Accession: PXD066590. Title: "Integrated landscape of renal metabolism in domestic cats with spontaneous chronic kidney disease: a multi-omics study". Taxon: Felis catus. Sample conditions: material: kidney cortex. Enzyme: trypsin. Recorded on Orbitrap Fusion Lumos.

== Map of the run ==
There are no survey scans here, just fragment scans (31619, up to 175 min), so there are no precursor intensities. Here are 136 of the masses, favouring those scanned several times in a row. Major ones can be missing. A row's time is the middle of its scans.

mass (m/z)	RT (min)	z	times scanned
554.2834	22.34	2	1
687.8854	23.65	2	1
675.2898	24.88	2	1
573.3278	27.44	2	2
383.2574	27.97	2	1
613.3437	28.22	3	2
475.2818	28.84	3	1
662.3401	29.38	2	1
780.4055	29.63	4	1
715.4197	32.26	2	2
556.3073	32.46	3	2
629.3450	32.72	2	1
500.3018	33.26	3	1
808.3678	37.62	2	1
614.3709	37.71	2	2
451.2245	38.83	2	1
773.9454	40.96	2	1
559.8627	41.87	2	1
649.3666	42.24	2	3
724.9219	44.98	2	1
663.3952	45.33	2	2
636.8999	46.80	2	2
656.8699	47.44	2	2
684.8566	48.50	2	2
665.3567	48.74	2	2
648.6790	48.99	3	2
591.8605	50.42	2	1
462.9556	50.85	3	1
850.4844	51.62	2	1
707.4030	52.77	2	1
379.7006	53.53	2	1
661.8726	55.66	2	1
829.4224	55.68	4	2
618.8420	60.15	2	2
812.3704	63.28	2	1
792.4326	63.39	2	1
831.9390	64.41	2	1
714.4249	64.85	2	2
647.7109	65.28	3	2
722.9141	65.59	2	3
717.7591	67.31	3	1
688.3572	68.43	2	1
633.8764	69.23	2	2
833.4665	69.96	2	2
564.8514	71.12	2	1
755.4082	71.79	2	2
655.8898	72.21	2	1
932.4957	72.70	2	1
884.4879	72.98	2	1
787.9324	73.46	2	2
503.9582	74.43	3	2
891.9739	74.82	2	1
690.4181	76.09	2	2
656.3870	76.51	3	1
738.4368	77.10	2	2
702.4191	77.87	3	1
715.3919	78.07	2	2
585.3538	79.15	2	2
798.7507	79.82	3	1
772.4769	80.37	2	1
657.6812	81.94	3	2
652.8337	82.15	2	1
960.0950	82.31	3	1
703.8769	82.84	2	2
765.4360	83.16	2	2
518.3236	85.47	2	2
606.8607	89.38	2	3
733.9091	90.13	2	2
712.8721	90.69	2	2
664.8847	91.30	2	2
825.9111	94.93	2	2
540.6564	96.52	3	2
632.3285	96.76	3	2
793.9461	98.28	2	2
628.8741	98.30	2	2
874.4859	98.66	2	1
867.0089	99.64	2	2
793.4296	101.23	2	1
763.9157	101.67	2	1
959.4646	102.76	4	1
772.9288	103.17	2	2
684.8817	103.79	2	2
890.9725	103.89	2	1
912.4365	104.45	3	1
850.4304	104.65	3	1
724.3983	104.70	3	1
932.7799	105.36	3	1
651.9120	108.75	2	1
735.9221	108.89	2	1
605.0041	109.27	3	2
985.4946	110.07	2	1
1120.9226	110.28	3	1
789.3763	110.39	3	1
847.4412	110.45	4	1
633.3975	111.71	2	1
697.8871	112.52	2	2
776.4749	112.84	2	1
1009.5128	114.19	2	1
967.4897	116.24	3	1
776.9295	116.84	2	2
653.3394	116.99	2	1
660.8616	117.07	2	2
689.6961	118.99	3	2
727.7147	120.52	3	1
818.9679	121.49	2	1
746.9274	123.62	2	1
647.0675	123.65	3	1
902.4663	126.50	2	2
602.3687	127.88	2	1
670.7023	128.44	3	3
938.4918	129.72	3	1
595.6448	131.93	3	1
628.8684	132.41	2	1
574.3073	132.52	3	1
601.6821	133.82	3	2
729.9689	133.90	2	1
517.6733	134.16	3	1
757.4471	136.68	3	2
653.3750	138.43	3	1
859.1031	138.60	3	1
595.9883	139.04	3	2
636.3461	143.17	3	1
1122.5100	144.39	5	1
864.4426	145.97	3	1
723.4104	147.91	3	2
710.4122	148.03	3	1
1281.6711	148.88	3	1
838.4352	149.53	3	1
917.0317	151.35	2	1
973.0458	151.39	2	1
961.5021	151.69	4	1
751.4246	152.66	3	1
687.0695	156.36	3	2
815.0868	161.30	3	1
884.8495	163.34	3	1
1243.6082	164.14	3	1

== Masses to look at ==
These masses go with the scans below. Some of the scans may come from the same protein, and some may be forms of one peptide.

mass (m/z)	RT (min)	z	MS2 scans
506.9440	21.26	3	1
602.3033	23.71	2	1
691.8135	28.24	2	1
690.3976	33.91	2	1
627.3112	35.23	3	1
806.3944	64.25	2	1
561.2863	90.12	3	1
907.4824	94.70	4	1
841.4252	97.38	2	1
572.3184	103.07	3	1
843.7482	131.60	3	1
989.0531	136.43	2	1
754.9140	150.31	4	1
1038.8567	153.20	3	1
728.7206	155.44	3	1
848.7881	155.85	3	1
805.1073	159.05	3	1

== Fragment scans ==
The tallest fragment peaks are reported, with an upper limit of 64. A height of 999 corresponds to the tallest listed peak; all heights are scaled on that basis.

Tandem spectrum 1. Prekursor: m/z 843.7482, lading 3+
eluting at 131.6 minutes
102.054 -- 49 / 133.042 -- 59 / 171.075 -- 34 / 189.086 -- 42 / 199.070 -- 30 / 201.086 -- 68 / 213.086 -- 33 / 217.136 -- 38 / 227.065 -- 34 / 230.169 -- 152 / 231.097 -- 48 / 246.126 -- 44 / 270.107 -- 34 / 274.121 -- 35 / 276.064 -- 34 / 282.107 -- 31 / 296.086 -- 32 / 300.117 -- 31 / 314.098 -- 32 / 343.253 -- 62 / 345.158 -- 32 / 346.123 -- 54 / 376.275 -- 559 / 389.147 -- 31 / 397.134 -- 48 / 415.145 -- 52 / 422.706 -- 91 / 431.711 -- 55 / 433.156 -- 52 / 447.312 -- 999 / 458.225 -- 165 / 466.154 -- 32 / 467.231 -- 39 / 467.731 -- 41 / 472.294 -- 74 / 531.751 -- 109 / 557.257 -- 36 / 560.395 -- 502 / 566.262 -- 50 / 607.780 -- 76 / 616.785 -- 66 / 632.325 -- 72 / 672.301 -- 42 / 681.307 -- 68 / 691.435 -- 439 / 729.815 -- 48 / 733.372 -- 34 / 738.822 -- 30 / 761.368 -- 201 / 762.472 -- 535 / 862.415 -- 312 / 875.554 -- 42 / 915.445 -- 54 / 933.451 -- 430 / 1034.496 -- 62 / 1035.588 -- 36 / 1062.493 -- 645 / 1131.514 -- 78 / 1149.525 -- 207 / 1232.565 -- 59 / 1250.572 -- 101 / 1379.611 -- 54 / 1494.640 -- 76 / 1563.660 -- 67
Rank 1: [TMT6plex]-IEC[Carbamidomethyl]ETAESTEDC[Carbamidomethyl]IAMIAK[TMT6plex]
Confidence: 99%
Next best: none
Peak identities: y1 at 376.28 | y2 at 447.31 | y3 at 560.40 | y4 at 691.44 | y5 at 762.47 | y6 at 875.55 | y7 at 1035.59 | b1 at 343.25 | b2 at 472.29 | b3 at 632.33 | b4 at 761.37 | b5 at 862.42 | b6 at 933.45 | b7 at 1062.49 | b8 at 1149.53 | b9 at 1250.57 | b10 at 1379.61 | b11 at 1494.64 | b6-H2O at 915.45 | b8-H2O at 1131.51 | b9-H2O at 1232.57 | a4 at 733.37 | a7 at 1034.50 | int(ST-H2O) at 171.08 | int(ST) at 189.09 | int(AE) at 201.09 | int(ET-H2O) at 213.09 | int(ET) at 231.10 | int(C[Carbamidomethyl]I-CO) at 246.13 | int(C[Carbamidomethyl]I) at 274.12 | int(DC[Carbamidomethyl]) at 276.06 | int(C[Carbamidomethyl]IA) at 345.16 | int(TED) at 346.12 | int(DC[Carbamidomethyl]I) at 389.15 | int(STED) at 433.16 | E immonium at 102.05 | C(cam) immonium at 133.04 | whole tag at 230.17

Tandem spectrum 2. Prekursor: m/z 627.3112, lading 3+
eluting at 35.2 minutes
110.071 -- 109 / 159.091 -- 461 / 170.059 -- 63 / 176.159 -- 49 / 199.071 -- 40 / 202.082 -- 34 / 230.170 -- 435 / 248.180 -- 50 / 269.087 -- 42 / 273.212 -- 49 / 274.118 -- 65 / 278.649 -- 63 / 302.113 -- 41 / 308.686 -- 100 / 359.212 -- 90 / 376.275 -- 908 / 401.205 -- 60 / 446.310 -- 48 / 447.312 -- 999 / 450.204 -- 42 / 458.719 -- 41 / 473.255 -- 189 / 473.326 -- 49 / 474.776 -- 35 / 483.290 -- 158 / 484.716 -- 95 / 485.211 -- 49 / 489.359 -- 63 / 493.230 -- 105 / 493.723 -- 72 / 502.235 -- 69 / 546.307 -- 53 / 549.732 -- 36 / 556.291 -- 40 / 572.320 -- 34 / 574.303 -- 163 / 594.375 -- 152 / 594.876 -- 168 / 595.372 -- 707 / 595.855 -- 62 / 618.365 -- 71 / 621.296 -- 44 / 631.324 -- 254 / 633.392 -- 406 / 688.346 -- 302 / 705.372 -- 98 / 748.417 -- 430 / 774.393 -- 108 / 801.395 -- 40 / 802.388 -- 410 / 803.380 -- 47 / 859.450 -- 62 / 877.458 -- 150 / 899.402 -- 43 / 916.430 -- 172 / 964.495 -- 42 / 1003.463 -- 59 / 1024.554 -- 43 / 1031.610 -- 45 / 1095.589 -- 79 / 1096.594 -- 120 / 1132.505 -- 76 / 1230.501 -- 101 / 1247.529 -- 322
Rank 1: [TMT6plex]-ENTGGNNSEDWAK[TMT6plex]
Confidence: 99%
Next best: none
Peak identities: y1 at 376.28 | y2 at 447.31 | y3 at 633.39 | y4 at 748.42 | y5 at 877.46 | y6 at 964.50 | b1 at 359.21 | b2 at 473.26 | b3 at 574.30 | b4 at 631.32 | b5 at 688.35 | b6 at 802.39 | b7 at 916.43 | b8 at 1003.46 | b9 at 1132.51 | b10 at 1247.53 | y3-NH3^2+ at 308.69 | y5-H2O at 859.45 | b3-H2O at 556.29 | b7-NH3 at 899.40 | b10-NH3 at 1230.50 | a3 at 546.31 | a6 at 774.39 | int(NS) at 202.08 | int(DW-CO) at 274.12 | int(DW) at 302.11 | W immonium at 159.09 | whole tag at 230.17

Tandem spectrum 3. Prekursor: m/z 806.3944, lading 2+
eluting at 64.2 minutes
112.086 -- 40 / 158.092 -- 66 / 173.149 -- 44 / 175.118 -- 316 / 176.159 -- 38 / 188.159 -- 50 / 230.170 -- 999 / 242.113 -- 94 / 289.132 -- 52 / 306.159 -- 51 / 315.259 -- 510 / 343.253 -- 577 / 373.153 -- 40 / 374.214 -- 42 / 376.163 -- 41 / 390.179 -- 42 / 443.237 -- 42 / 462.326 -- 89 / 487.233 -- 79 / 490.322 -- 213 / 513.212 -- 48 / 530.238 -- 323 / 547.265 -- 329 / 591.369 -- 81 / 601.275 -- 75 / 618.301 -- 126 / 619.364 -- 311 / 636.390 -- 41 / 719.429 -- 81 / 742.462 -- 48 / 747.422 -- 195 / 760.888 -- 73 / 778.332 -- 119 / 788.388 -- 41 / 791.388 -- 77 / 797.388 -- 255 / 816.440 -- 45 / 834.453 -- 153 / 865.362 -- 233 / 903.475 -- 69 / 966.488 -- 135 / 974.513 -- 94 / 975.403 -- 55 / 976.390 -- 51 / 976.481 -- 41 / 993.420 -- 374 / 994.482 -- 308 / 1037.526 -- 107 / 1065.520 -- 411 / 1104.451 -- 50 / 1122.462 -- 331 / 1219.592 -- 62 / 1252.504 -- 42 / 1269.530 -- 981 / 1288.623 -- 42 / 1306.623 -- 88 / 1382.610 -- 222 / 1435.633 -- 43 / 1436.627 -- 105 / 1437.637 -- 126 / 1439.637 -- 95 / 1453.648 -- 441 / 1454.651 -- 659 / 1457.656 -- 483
Rank 1: [TMT6plex]-IFEQSC[Carbamidomethyl]APGSMR
Confidence: 99%
Next best: none
Peak identities: y1 at 175.12 | y2 at 306.16 | y5 at 547.27 | y6 at 618.30 | y7 at 778.33 | y8 at 865.36 | y9 at 993.42 | y10 at 1122.46 | y11 at 1269.53 | b1 at 343.25 | b2 at 490.32 | b3 at 619.36 | b4 at 747.42 | b5 at 834.45 | b6 at 994.48 | b7 at 1065.52 | b9 at 1219.59 | b10 at 1306.62 | y1-NH3 at 158.09 | y2-NH3 at 289.13 | y3-NH3 at 376.16 | y5-NH3 at 530.24 | y6-NH3 at 601.28 | y9-H2O at 975.40 | y9-NH3 at 976.39 | y10-H2O at 1104.45 | y11-NH3 at 1252.50 | b5-H2O at 816.44 | b6-H2O at 976.48 | b10-H2O at 1288.62 | a1 at 315.26 | a2 at 462.33 | a3 at 591.37 | a4 at 719.43 | a6 at 966.49 | a7 at 1037.53 | precursor-H2O^2+ at 797.39 | int(PGS) at 242.11 | int(PGSM) at 373.15 | R-NH3 immonium at 112.09 | whole tag at 230.17

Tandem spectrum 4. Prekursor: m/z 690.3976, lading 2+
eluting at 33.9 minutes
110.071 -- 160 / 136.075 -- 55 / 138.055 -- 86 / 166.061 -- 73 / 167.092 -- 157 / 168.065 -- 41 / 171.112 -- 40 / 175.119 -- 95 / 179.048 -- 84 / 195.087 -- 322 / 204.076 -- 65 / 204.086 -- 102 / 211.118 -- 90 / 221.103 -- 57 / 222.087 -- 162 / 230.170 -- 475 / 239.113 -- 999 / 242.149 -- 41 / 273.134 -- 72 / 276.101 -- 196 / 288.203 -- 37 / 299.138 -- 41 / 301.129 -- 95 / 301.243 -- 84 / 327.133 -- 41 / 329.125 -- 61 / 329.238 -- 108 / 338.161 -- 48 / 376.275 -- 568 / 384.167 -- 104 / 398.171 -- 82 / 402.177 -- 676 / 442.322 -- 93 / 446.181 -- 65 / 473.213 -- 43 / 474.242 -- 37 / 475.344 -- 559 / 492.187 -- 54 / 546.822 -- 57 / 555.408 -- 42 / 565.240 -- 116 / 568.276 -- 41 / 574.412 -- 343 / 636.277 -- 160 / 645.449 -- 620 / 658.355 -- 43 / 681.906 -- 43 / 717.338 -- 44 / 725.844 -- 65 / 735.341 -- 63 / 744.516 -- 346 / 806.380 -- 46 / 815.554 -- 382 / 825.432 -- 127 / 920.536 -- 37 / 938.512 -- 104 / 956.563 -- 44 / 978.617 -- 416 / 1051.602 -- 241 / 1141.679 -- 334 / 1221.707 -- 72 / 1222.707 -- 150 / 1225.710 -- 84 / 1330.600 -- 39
Rank 1: THYYAVAVVK[TMT6plex]
Confidence: 99%
Next best: none
Peak identities: y1 at 376.28 | y2 at 475.34 | y3 at 574.41 | y4 at 645.45 | y5 at 744.52 | y6 at 815.55 | y7 at 978.62 | y8 at 1141.68 | b2 at 239.11 | b3 at 402.18 | b4 at 565.24 | b5 at 636.28 | b6 at 735.34 | b7 at 806.38 | b2-H2O at 221.10 | b3-H2O at 384.17 | b6-H2O at 717.34 | a2 at 211.12 | int(AV) at 171.11 | int(AVA) at 242.15 | int(HY-CO) at 273.13 | int(YY-CO) at 299.14 | int(HY) at 301.13 | int(YY) at 327.13 | int(YYA) at 398.17 | H immonium at 110.07 | Y immonium at 136.08 | whole tag at 230.17

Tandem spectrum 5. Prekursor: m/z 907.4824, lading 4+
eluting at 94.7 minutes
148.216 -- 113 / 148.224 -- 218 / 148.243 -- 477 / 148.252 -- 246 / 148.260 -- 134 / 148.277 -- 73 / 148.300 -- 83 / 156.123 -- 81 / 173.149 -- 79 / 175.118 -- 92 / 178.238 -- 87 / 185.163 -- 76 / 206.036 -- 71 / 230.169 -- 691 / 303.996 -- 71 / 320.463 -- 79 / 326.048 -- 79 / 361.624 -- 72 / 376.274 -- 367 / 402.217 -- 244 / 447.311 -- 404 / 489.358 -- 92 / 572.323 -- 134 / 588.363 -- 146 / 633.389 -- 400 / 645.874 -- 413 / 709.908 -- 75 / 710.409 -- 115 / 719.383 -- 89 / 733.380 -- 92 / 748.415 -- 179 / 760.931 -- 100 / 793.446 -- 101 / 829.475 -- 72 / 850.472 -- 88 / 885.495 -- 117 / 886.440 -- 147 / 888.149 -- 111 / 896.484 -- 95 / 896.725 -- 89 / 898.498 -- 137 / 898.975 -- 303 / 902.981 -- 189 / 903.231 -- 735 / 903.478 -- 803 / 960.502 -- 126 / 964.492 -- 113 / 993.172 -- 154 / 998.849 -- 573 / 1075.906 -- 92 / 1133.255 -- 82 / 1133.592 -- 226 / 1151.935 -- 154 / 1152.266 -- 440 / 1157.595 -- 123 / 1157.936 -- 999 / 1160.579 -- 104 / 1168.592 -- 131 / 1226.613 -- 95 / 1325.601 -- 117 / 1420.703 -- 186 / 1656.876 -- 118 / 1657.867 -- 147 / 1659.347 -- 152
Rank 1: [TMT6plex]-GDVAFVK[TMT6plex]DQTVK[TMT6plex]EN[Deamidated]TGGNNSEDWAK[TMT6plex]
Confidence: 35%
Next best: [TMT6plex]-GDVAFVK[TMT6plex]DQTVK[TMT6plex]ENTGGNN[Deamidated]SEDWAK[TMT6plex], 30%; [TMT6plex]-GDVAFVK[TMT6plex]DQTVK[TMT6plex]ENTGGN[Deamidated]NSEDWAK[TMT6plex], 25%
Same sequence; the site is what is uncertain.
Peak identities (best match): y1 at 376.27 | y2 at 447.31 | y3 at 633.39 | y4 at 748.42 | y6 at 964.49 | y18^2+ at 1226.61 | y23^3+ at 1075.91 | b2 at 402.22 | b4 at 572.32 | b5 at 719.38 | b7^2+ at 588.36 | b8^2+ at 645.87 | b9^2+ at 709.91 | b16^3+ at 793.45 | b18^3+ at 850.47 | b21^3+ at 960.50 | b22^3+ at 998.85 | y17-NH3^2+ at 1160.58 | precursor-H2O^4+ at 902.98 | precursor-NH3^4+ at 903.23 | whole tag at 230.17 | b9^2+ isotope at 710.41 | precursor-NH3^4+ isotope at 903.48

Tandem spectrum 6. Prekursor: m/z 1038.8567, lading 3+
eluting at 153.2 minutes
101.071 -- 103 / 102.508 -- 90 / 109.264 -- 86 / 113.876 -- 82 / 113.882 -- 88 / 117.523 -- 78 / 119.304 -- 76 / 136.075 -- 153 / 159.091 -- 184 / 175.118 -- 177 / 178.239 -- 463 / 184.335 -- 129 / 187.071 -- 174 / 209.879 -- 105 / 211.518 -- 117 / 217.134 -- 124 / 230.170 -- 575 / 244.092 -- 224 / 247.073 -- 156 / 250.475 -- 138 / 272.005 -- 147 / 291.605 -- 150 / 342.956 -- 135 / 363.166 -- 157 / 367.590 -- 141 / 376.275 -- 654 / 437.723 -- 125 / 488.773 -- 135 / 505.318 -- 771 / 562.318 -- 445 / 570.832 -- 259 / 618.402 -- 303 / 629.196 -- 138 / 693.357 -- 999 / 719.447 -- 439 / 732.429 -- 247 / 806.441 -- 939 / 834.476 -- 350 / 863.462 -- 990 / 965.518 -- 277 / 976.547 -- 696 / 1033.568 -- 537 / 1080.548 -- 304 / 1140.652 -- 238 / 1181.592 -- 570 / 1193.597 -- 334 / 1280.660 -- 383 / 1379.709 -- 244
Rank 1: [TMT6plex]-NFAMIGLGC[Carbamidomethyl]GEGGEIVVTDMDTIEK[TMT6plex]
Confidence: 99%
Next best: none
Peak identities: y1 at 376.28 | y2 at 505.32 | y3 at 618.40 | y4 at 719.45 | y5 at 834.48 | y6 at 965.52 | y7 at 1080.55 | y8 at 1181.59 | y9 at 1280.66 | b3 at 562.32 | b4 at 693.36 | b5 at 806.44 | b6 at 863.46 | b7 at 976.55 | b8 at 1033.57 | b9 at 1193.60 | int(GE) at 187.07 | int(GEG) at 244.09 | int(DM) at 247.07 | whole tag at 230.17

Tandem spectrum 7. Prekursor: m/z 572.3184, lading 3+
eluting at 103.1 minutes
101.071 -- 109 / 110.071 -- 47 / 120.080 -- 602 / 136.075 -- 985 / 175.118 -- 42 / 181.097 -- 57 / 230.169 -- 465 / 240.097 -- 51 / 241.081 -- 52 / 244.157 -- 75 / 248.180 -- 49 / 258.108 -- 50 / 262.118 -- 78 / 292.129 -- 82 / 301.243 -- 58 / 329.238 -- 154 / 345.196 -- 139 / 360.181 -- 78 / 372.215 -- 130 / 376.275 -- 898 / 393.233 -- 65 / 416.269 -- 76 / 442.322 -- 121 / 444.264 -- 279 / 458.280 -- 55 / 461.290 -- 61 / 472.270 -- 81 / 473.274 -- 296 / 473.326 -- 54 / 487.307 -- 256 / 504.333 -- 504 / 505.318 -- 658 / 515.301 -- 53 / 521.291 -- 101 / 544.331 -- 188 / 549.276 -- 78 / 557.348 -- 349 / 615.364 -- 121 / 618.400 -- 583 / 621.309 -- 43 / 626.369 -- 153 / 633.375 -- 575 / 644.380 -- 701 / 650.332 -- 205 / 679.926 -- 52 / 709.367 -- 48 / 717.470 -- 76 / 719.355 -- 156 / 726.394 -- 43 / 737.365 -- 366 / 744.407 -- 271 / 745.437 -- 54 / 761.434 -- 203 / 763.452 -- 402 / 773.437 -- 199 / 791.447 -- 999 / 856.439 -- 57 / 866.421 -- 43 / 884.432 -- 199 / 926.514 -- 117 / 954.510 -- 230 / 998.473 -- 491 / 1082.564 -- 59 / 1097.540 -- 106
Rank 1: [TMT6plex]-YQESFNVIEK[TMT6plex]
Confidence: 99%
Next best: none
Peak identities: y1 at 376.28 | y2 at 505.32 | y3 at 618.40 | y4 at 717.47 | b1 at 393.23 | b2 at 521.29 | b3 at 650.33 | b4 at 737.37 | b5 at 884.43 | b6 at 998.47 | b7 at 1097.54 | y2-H2O at 487.31 | y2-H2O^2+ at 244.16 | b4-H2O at 719.36 | b5-H2O at 866.42 | a4 at 709.37 | a5 at 856.44 | int(QE-H2O) at 240.10 | int(QE) at 258.11 | int(FN) at 262.12 | Q immonium at 101.07 | F immonium at 120.08 | Y immonium at 136.08 | whole tag at 230.17

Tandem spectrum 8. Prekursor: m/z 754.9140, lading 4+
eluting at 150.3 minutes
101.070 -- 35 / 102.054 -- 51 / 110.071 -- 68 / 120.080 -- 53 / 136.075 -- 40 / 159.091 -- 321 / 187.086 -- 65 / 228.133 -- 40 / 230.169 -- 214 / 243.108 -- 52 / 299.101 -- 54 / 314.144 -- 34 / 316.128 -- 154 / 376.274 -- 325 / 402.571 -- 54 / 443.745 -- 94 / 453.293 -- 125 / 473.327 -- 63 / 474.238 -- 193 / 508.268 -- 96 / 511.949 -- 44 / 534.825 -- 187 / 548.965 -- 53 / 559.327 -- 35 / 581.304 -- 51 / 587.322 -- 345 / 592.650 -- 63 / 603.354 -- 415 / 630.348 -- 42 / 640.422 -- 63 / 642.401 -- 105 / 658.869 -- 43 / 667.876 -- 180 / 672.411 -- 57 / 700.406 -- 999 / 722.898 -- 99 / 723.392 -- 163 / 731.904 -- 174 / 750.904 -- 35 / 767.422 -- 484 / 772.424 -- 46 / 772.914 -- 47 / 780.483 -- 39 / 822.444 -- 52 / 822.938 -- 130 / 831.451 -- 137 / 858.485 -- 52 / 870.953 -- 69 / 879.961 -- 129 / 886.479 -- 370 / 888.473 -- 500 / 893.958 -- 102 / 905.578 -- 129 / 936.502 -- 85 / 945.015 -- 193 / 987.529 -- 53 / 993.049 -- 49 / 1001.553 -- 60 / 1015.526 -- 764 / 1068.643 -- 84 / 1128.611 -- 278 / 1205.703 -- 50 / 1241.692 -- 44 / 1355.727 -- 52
Rank 1: [TMT6plex]-EDLIWELLNQAQEHYGK[TMT6plex]DK[TMT6plex]
Confidence: 99%
Next best: none
Peak identities: y1 at 376.27 | y4 at 905.58 | y4^2+ at 453.29 | y5 at 1068.64 | y5^2+ at 534.83 | y6 at 1205.70 | y6^2+ at 603.35 | y6^3+ at 402.57 | y7^2+ at 667.88 | y8^2+ at 731.90 | y9^2+ at 767.42 | y9^3+ at 511.95 | y10^2+ at 831.45 | y11^2+ at 888.47 | y11^3+ at 592.65 | y12^2+ at 945.02 | y12^3+ at 630.35 | y13^2+ at 1001.55 | b2 at 474.24 | b3 at 587.32 | b4 at 700.41 | b5 at 886.48 | b6 at 1015.53 | b7 at 1128.61 | b8 at 1241.69 | b9 at 1355.73 | y7-H2O^2+ at 658.87 | y8-H2O^2+ at 722.90 | y8-NH3^2+ at 723.39 | y10-H2O^2+ at 822.44 | y10-NH3^2+ at 822.94 | y11-NH3^2+ at 879.96 | y12-NH3^2+ at 936.50 | y13-NH3^2+ at 993.05 | a3 at 559.33 | a4 at 672.41 | a5 at 858.49 | a6 at 987.53 | int(LN) at 228.13 | int(NQ) at 243.11 | int(NQA) at 314.14 | int(WE) at 316.13 | Q immonium at 101.07 | E immonium at 102.05 | H immonium at 110.07 | Y immonium at 136.08 | W immonium at 159.09 | whole tag at 230.17

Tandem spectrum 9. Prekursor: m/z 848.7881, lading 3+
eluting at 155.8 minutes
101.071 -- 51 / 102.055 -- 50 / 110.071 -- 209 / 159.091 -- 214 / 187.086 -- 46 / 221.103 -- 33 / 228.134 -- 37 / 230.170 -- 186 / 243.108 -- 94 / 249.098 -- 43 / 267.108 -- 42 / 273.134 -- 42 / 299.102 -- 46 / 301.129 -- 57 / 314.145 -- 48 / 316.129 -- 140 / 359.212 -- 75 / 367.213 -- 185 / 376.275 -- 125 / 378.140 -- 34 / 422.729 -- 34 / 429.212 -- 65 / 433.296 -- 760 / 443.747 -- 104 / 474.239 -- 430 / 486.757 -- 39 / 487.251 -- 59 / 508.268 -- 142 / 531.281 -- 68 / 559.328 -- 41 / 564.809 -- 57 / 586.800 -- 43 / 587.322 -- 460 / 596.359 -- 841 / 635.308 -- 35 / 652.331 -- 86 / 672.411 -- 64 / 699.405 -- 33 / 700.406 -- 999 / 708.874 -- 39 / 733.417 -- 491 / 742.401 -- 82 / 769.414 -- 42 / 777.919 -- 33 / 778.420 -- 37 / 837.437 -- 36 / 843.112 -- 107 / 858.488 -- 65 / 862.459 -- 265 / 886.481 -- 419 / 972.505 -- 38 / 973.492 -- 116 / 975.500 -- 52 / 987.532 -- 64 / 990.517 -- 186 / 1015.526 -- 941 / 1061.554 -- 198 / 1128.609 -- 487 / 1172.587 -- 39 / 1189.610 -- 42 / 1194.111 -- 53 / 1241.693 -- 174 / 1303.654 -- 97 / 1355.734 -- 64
Compared with scan 8, the neutral mass is about 472.28 Da lighter. Recurring here: scan 8's b3, b4, b5, b6, b7, b8, b9 and y1. Shifted by that mass, divided by the ion's charge: scan 8's y4 to 433.30 (y2 here), y5 to 596.36 (y3 here), y6 to 733.42 (y4 here), y6^2+ to 367.21 (y4^2+ here), y9^2+ to 531.28 (y7^2+ here).
Rank 1: [TMT6plex]-EDLIWELLNQAQEHYGK[TMT6plex]
Confidence: 99%
Next best: none
Peak identities: y1 at 376.28 | y2 at 433.30 | y3 at 596.36 | y4 at 733.42 | y4^2+ at 367.21 | y5 at 862.46 | y6 at 990.52 | y7 at 1061.55 | y7^2+ at 531.28 | y8 at 1189.61 | y9 at 1303.65 | y9^2+ at 652.33 | y10^2+ at 708.87 | b1 at 359.21 | b2 at 474.24 | b3 at 587.32 | b4 at 700.41 | b5 at 886.48 | b6 at 1015.53 | b7 at 1128.61 | b8 at 1241.69 | b9 at 1355.73 | y5-H2O^2+ at 422.73 | y6-H2O at 972.51 | y6-NH3 at 973.49 | y6-H2O^2+ at 486.76 | y6-NH3^2+ at 487.25 | y8-NH3 at 1172.59 | y8-NH3^2+ at 586.80 | a3 at 559.33 | a4 at 672.41 | a5 at 858.49 | a6 at 987.53 | precursor-NH3^3+ at 843.11 | int(LN) at 228.13 | int(NQ) at 243.11 | int(EH-H2O) at 249.10 | int(EH) at 267.11 | int(HY-CO) at 273.13 | int(HY) at 301.13 | int(NQA) at 314.15 | int(WE) at 316.13 | int(IWE) at 429.21 | Q immonium at 101.07 | E immonium at 102.06 | H immonium at 110.07 | W immonium at 159.09 | whole tag at 230.17

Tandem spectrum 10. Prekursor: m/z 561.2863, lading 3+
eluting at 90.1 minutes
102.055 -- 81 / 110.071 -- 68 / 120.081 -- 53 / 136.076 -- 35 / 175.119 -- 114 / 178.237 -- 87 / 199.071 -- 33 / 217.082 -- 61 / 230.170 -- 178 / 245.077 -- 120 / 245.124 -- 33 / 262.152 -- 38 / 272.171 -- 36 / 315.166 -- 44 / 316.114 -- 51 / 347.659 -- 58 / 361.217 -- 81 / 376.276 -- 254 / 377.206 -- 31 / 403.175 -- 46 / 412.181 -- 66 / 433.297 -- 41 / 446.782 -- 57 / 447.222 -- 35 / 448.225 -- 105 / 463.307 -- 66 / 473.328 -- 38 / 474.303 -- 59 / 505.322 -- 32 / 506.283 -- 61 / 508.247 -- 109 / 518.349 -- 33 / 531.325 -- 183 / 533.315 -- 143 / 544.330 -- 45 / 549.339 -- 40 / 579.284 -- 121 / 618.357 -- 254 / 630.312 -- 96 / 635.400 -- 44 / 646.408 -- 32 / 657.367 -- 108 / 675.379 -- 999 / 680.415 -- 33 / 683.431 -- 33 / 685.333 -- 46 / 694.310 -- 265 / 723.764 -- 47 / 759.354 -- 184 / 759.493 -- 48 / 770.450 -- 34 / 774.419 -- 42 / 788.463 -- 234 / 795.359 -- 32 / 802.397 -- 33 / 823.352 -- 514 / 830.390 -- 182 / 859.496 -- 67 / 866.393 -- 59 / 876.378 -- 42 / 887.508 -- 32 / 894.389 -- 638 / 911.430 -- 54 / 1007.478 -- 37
Rank 1: [TMT6plex]-M[Oxidation]MADEALGSGLVSR
Confidence: 85%
Next best: [TMT6plex]-MM[Oxidation]ADEALGSGLVSR, 10%
Same sequence; the site is what is uncertain.
Peak identities (best match): y1 at 175.12 | y2 at 262.15 | y3 at 361.22 | y4 at 474.30 | y5 at 531.33 | y6 at 618.36 | y7 at 675.38 | y8 at 788.46 | y9 at 859.50 | b1 at 377.21 | b2 at 508.25 | b3 at 579.28 | b4 at 694.31 | b5 at 823.35 | b6 at 894.39 | b7 at 1007.48 | y2-NH3 at 245.12 | y7-H2O at 657.37 | y8-H2O at 770.45 | b4-CH4SO at 630.31 | b5-CH4SO at 759.35 | b6-CH4SO at 830.39 | b6-H2O at 876.38 | a5 at 795.36 | a6 at 866.39 | int(DE-CO) at 217.08 | int(DE) at 245.08 | int(LGSG) at 315.17 | int(ADE) at 316.11 | E immonium at 102.06 | whole tag at 230.17

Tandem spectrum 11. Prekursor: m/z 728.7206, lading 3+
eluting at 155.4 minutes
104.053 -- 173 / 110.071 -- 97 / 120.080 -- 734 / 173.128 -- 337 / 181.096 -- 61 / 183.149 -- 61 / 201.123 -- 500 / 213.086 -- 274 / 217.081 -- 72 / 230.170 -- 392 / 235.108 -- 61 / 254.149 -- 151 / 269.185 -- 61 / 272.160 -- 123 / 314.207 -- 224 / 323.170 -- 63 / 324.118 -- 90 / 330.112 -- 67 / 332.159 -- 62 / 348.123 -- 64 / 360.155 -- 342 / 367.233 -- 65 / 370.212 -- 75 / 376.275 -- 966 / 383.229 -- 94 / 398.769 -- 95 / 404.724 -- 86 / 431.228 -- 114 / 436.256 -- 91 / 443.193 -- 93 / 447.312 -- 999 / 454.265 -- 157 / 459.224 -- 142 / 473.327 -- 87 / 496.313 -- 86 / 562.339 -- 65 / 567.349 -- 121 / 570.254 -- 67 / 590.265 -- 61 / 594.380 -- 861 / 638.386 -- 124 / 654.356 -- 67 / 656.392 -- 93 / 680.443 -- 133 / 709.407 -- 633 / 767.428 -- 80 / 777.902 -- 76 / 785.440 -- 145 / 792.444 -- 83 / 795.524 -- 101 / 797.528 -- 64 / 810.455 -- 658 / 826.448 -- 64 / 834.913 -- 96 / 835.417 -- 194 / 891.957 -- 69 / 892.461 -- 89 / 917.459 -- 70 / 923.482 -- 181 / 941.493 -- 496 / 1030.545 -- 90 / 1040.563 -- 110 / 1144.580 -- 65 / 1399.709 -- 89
Rank 1: SLLASLAEPDFVMTDFAK[TMT6plex]
Confidence: 99%
Next best: none
Peak identities: y1 at 376.28 | y2 at 447.31 | y3 at 594.38 | y4 at 709.41 | y5 at 810.46 | y6 at 941.49 | y7 at 1040.56 | y10 at 1399.71 | b2 at 201.12 | b3 at 314.21 | b7 at 656.39 | b8 at 785.44 | b11 at 1144.58 | y5-H2O at 792.44 | y6-H2O at 923.48 | b4-H2O at 367.23 | b5-H2O at 454.27 | b6-H2O at 567.35 | b7-H2O at 638.39 | b8-H2O at 767.43 | a2 at 173.13 | int(PD) at 213.09 | int(TD) at 217.08 | int(LAS-H2O) at 254.15 | int(LAS) at 272.16 | int(MTD-H2O) at 330.11 | int(MTD) at 348.12 | int(PDF) at 360.16 | int(PDFV) at 459.22 | int(PDFVM) at 590.27 | M immonium at 104.05 | F immonium at 120.08 | whole tag at 230.17

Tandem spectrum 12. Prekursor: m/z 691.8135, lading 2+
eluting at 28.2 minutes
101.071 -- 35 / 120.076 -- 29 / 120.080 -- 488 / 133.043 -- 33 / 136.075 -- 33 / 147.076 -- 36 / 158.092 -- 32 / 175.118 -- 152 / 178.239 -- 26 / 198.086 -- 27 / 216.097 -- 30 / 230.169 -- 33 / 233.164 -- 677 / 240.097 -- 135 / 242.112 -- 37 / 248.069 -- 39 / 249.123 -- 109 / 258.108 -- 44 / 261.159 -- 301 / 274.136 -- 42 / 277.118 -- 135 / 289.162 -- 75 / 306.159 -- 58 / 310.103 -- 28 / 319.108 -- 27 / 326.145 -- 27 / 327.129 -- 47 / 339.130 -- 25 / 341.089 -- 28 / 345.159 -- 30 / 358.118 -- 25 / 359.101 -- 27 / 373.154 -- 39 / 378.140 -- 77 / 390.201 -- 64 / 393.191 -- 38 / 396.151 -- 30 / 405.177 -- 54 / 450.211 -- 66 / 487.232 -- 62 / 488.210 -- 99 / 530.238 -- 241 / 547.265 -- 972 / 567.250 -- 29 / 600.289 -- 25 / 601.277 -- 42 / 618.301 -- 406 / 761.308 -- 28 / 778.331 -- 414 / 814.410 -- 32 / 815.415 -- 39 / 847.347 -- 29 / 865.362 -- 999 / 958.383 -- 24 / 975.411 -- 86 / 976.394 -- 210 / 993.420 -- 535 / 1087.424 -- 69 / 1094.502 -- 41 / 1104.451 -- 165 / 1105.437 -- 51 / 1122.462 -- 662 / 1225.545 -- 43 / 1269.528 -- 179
Against scan 3, the neutral mass is about 229.16 Da lighter. The peaks in common include that scan's y2, y5, y6, y7, y8, y9, y10 and y11. Shifted by that mass: that scan's b2 to 261.16, b3 to 390.20.
Rank 1: IFEQSC[Carbamidomethyl]APGSMR
Confidence: 99%
Next best: none
Peak identities: y1 at 175.12 | y2 at 306.16 | y3 at 393.19 | y4 at 450.21 | y5 at 547.27 | y6 at 618.30 | y7 at 778.33 | y8 at 865.36 | y9 at 993.42 | y10 at 1122.46 | y11 at 1269.53 | b2 at 261.16 | b3 at 390.20 | y1-NH3 at 158.09 | y5-NH3 at 530.24 | y6-H2O at 600.29 | y6-NH3 at 601.28 | y7-NH3 at 761.31 | y8-H2O at 847.35 | y9-H2O at 975.41 | y9-NH3 at 976.39 | y9-H2O^2+ at 488.21 | y10-H2O at 1104.45 | y10-NH3 at 1105.44 | a2 at 233.16 | int(QS-H2O) at 198.09 | int(QS) at 216.10 | int(EQ-H2O) at 240.10 | int(PGS) at 242.11 | int(SC[Carbamidomethyl]) at 248.07 | int(FE-CO) at 249.12 | int(EQ) at 258.11 | int(FE) at 277.12 | int(SC[Carbamidomethyl]A) at 319.11 | int(PGSM) at 373.15 | int(FEQ) at 405.18 | Q immonium at 101.07 | F immonium at 120.08 | C(cam) immonium at 133.04

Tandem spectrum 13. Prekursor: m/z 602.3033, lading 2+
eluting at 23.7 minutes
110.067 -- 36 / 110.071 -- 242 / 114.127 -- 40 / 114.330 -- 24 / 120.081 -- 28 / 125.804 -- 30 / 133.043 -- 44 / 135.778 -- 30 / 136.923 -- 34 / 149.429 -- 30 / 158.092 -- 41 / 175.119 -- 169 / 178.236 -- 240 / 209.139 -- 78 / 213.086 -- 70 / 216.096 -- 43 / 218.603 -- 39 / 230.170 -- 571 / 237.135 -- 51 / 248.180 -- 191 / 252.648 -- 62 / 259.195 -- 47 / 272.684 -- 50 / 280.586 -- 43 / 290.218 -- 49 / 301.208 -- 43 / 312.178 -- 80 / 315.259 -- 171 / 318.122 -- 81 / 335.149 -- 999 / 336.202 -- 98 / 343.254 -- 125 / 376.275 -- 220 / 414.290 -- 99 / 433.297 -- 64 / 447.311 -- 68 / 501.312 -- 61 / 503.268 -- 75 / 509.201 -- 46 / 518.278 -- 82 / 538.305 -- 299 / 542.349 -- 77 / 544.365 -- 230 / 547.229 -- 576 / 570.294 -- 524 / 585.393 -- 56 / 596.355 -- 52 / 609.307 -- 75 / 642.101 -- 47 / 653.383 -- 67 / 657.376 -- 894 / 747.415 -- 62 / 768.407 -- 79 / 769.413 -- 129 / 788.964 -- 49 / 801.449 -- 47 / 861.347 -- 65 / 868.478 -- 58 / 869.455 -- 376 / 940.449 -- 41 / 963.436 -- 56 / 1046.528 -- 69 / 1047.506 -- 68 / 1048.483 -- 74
Rank 1: [TMT6plex]-IAQDPDC[Carbamidomethyl]R
Confidence: 99%
Next best: none
Peak identities: y1 at 175.12 | y2 at 335.15 | y4 at 547.23 | y7 at 861.35 | b1 at 343.25 | b2 at 414.29 | b3 at 542.35 | b4 at 657.38 | b6 at 869.46 | y1-NH3 at 158.09 | y2-NH3 at 318.12 | a1 at 315.26 | int(DP) at 213.09 | C(cam) immonium at 133.04 | whole tag at 230.17

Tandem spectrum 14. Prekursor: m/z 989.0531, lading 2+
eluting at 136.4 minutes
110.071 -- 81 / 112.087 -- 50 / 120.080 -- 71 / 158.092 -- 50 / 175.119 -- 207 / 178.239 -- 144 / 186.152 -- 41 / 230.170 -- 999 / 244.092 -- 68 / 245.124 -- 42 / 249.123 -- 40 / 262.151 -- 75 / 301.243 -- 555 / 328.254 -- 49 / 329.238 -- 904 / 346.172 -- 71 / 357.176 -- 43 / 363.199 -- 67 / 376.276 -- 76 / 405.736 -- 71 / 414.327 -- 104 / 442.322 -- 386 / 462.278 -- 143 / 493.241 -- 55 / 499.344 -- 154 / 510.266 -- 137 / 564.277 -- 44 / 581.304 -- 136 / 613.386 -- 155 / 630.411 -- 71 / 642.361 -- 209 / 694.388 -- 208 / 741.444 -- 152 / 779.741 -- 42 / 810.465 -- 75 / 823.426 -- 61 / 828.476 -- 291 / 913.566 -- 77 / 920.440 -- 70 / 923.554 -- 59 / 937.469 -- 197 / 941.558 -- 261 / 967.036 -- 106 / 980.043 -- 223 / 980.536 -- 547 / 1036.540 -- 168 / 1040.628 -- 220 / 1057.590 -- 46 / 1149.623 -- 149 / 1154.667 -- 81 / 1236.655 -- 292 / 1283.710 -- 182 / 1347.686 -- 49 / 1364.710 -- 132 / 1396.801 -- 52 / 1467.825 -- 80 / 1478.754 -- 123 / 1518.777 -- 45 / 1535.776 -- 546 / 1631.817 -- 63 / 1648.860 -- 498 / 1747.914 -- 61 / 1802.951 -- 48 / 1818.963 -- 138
Rank 1: [TMT6plex]-VIGNQSLVNELAFTSR
Confidence: 99%
Next best: none
Peak identities: y1 at 175.12 | y2 at 262.15 | y3 at 363.20 | y4 at 510.27 | y5 at 581.30 | y6 at 694.39 | y7 at 823.43 | y8 at 937.47 | y9 at 1036.54 | y10 at 1149.62 | y11 at 1236.66 | y12 at 1364.71 | y13 at 1478.75 | y14 at 1535.78 | y15 at 1648.86 | b1 at 329.24 | b2 at 442.32 | b3 at 499.34 | b4 at 613.39 | b5 at 741.44 | b6 at 828.48 | b7 at 941.56 | b8 at 1040.63 | b9 at 1154.67 | b10 at 1283.71 | b11 at 1396.80 | b12 at 1467.83 | y1-NH3 at 158.09 | y2-NH3 at 245.12 | y3-NH3 at 346.17 | y4-NH3 at 493.24 | y5-NH3 at 564.28 | y8-NH3 at 920.44 | y12-NH3 at 1347.69 | b6-H2O at 810.47 | b7-H2O at 923.55 | a1 at 301.24 | a2 at 414.33 | a7 at 913.57 | precursor-H2O^2+ at 980.04 | precursor-NH3^2+ at 980.54 | int(NE) at 244.09 | int(FT) at 249.12 | int(NEL) at 357.18 | R-NH3 immonium at 112.09 | F immonium at 120.08 | whole tag at 230.17

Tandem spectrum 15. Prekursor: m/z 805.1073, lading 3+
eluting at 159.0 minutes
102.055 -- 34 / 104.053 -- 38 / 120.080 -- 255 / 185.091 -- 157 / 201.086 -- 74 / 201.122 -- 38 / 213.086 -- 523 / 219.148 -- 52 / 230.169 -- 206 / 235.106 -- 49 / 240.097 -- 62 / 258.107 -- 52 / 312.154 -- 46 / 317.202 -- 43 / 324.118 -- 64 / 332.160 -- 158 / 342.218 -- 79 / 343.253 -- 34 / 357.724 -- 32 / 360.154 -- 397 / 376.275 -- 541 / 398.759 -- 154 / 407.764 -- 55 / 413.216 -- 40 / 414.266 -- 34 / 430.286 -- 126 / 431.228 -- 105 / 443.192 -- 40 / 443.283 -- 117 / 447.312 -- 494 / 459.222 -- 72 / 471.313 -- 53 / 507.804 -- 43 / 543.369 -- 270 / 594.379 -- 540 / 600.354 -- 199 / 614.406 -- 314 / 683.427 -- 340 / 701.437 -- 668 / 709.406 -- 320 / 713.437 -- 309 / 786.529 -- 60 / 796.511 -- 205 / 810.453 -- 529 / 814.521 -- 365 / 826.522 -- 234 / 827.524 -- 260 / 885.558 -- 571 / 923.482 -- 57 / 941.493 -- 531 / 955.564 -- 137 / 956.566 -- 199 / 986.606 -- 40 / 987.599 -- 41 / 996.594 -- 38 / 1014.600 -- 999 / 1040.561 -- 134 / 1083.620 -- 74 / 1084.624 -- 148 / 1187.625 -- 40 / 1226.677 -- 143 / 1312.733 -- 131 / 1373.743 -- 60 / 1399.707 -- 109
Against scan 11, the neutral mass is about 229.16 Da heavier. The peaks in common include scan 11's y1, y2, y3, y4, y5, y6, y7 and y10. Shifted by that mass: that scan's b2 to 430.29, b3 to 543.37, b7 to 885.56, b8 to 1014.60, b11 to 1373.74.
Rank 1: [TMT6plex]-SLLASLAEPDFVMTDFAK[TMT6plex]
Confidence: 99%
Next best: none
Peak identities: y1 at 376.28 | y2 at 447.31 | y3 at 594.38 | y4 at 709.41 | y5 at 810.45 | y6 at 941.49 | y7 at 1040.56 | y8 at 1187.63 | y10 at 1399.71 | b1 at 317.20 | b2 at 430.29 | b3 at 543.37 | b4 at 614.41 | b5 at 701.44 | b6 at 814.52 | b7 at 885.56 | b8 at 1014.60 | b10 at 1226.68 | b11 at 1373.74 | y6-H2O at 923.48 | b5-H2O at 683.43 | b6-H2O at 796.51 | b8-H2O at 996.59 | a6 at 786.53 | a8 at 986.61 | int(PD-CO) at 185.09 | int(AE) at 201.09 | int(SL) at 201.12 | int(PD) at 213.09 | int(PDF) at 360.15 | int(PDFV) at 459.22 | E immonium at 102.06 | M immonium at 104.05 | F immonium at 120.08 | whole tag at 230.17

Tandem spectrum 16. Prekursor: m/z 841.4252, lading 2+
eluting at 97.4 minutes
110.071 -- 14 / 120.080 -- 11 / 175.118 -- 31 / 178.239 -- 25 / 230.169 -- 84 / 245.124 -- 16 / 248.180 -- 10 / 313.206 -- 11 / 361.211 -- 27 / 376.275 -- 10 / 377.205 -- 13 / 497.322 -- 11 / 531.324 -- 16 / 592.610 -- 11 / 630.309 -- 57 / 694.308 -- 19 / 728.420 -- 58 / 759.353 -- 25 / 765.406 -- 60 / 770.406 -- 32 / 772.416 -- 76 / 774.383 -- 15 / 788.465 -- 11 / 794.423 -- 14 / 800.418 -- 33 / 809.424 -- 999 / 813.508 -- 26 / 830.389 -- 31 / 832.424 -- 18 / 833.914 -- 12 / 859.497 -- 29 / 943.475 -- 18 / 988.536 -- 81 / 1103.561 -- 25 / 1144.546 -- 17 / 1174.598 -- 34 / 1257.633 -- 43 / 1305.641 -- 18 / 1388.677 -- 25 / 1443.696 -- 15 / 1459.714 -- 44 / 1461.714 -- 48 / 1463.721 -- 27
Same neutral mass as scan 10, at another charge, but 7 min later. The peaks in common include scan 10's b1, b4, y1, y5, y8 and y9.
Rank 1: [TMT6plex]-M[Oxidation]MADEALGSGLVSR
Confidence: 90%
Next best: none
Peak identities: y1 at 175.12 | y5 at 531.32 | y8 at 788.47 | y9 at 859.50 | y10 at 988.54 | y11 at 1103.56 | y12 at 1174.60 | y13 at 1305.64 | b1 at 377.21 | b4 at 694.31 | y2-NH3 at 245.12 | b4-CH4SO at 630.31 | b5-CH4SO at 759.35 | b6-CH4SO at 830.39 | b7-CH4SO at 943.48 | b10-CH4SO at 1144.55 | b11-CH4SO at 1257.63 | precursor-CH4SO^2+ at 809.42 | precursor-H2O^2+ at 832.42 | whole tag at 230.17

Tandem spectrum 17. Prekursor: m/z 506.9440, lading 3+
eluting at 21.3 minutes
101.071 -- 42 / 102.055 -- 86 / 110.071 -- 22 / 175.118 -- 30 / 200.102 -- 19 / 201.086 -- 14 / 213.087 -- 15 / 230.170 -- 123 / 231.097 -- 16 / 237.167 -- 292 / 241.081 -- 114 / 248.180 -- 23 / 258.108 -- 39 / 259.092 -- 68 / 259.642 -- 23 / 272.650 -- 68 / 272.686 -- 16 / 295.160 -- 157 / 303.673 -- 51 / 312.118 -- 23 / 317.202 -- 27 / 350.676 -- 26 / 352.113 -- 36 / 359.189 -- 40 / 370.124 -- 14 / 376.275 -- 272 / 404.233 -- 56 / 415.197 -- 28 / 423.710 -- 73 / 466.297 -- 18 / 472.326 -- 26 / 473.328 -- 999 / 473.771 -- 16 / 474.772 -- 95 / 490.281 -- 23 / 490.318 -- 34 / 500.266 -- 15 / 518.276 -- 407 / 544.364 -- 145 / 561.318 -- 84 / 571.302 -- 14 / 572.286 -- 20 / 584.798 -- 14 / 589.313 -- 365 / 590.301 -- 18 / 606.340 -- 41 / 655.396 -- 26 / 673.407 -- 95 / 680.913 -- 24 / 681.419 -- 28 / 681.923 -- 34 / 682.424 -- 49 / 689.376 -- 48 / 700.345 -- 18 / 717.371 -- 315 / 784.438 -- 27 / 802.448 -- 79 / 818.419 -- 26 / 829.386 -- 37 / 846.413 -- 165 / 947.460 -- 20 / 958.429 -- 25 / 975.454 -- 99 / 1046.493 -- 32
Rank 1: [TMT6plex]-SSNAQEEAPK[TMT6plex]
Confidence: 99%
Next best: none
Peak identities: y1 at 376.28 | y2 at 473.33 | y2^2+ at 237.17 | y3 at 544.36 | y3^2+ at 272.69 | y4 at 673.41 | y5 at 802.45 | b1 at 317.20 | b2 at 404.23 | b3 at 518.28 | b4 at 589.31 | b5 at 717.37 | b6 at 846.41 | b7 at 975.45 | b8 at 1046.49 | y4-H2O at 655.40 | y5-H2O at 784.44 | b3-H2O at 500.27 | b4-H2O at 571.30 | b4-NH3 at 572.29 | b5-NH3 at 700.35 | b6-NH3 at 829.39 | b7-NH3 at 958.43 | a3 at 490.28 | a4 at 561.32 | a5 at 689.38 | a6 at 818.42 | a7 at 947.46 | int(AQ) at 200.10 | int(EA) at 201.09 | int(EE-CO) at 231.10 | int(EE-H2O) at 241.08 | int(QE) at 258.11 | int(EE) at 259.09 | Q immonium at 101.07 | E immonium at 102.06 | whole tag at 230.17

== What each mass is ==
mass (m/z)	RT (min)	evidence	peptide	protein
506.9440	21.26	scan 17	[TMT6plex]-SSNAQEEAPK[TMT6plex]	ECH1
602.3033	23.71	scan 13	[TMT6plex]-IAQDPDC[Carbamidomethyl]R	ECH1
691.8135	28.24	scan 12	IFEQSC[Carbamidomethyl]APGSMR	Serotransferrin (A0ABI7XZV6)
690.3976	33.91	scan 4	THYYAVAVVK[TMT6plex]	Serotransferrin (A0ABI7XZV6)
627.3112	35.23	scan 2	[TMT6plex]-ENTGGNNSEDWAK[TMT6plex]	Serotransferrin (A0ABI7XZV6)
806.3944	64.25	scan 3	[TMT6plex]-IFEQSC[Carbamidomethyl]APGSMR	Serotransferrin (A0ABI7XZV6)
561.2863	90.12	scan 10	[TMT6plex]-M[Oxidation]MADEALGSGLVSR (site uncertain)	ECH1
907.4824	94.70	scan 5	[TMT6plex]-GDVAFVK[TMT6plex]DQTVK[TMT6plex]EN[Deamidated]TGGNNSEDWAK[TMT6plex] (site uncertain)	Serotransferrin (A0ABI7XZV6)
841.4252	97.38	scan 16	[TMT6plex]-M[Oxidation]MADEALGSGLVSR	ECH1
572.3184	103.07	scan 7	[TMT6plex]-YQESFNVIEK[TMT6plex]	ECH1
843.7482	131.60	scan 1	[TMT6plex]-IEC[Carbamidomethyl]ETAESTEDC[Carbamidomethyl]IAMIAK[TMT6plex]	Serotransferrin (A0ABI7XZV6)
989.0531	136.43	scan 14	[TMT6plex]-VIGNQSLVNELAFTSR	ECH1
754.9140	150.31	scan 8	[TMT6plex]-EDLIWELLNQAQEHYGK[TMT6plex]DK[TMT6plex]	Serotransferrin (A0ABI7XZV6)
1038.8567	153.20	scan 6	[TMT6plex]-NFAMIGLGC[Carbamidomethyl]GEGGEIVVTDMDTIEK[TMT6plex]	UBA1
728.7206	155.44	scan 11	SLLASLAEPDFVMTDFAK[TMT6plex]	UBA1
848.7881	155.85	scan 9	[TMT6plex]-EDLIWELLNQAQEHYGK[TMT6plex]	Serotransferrin (A0ABI7XZV6)
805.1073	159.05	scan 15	[TMT6plex]-SLLASLAEPDFVMTDFAK[TMT6plex]	UBA1

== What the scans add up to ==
- Scans 1, 2, 3, 4, 5, 8, 9 and 12: 7 peptides of Serotransferrin (TF, A0ABI7XZV6). These scans cover residues 112-121, 284-302, 390-407, 505-516 and 557-581 of its 708 residues.
- Scans 6, 11 and 15: 2 peptides of Ubiquitin-like modifier-activating enzyme 1 (UBA1, A0ABI7WAR7). These scans cover residues 319-336 and 500-524 of its 1072 residues.
- Scans 7, 10, 13, 14, 16 and 17: 5 peptides of Enoyl-CoA hydratase 1 (ECH1, A0ABI8AAK7). These scans cover residues 31-40, 88-95, 141-150, 207-222 and 224-237 of its 320 residues.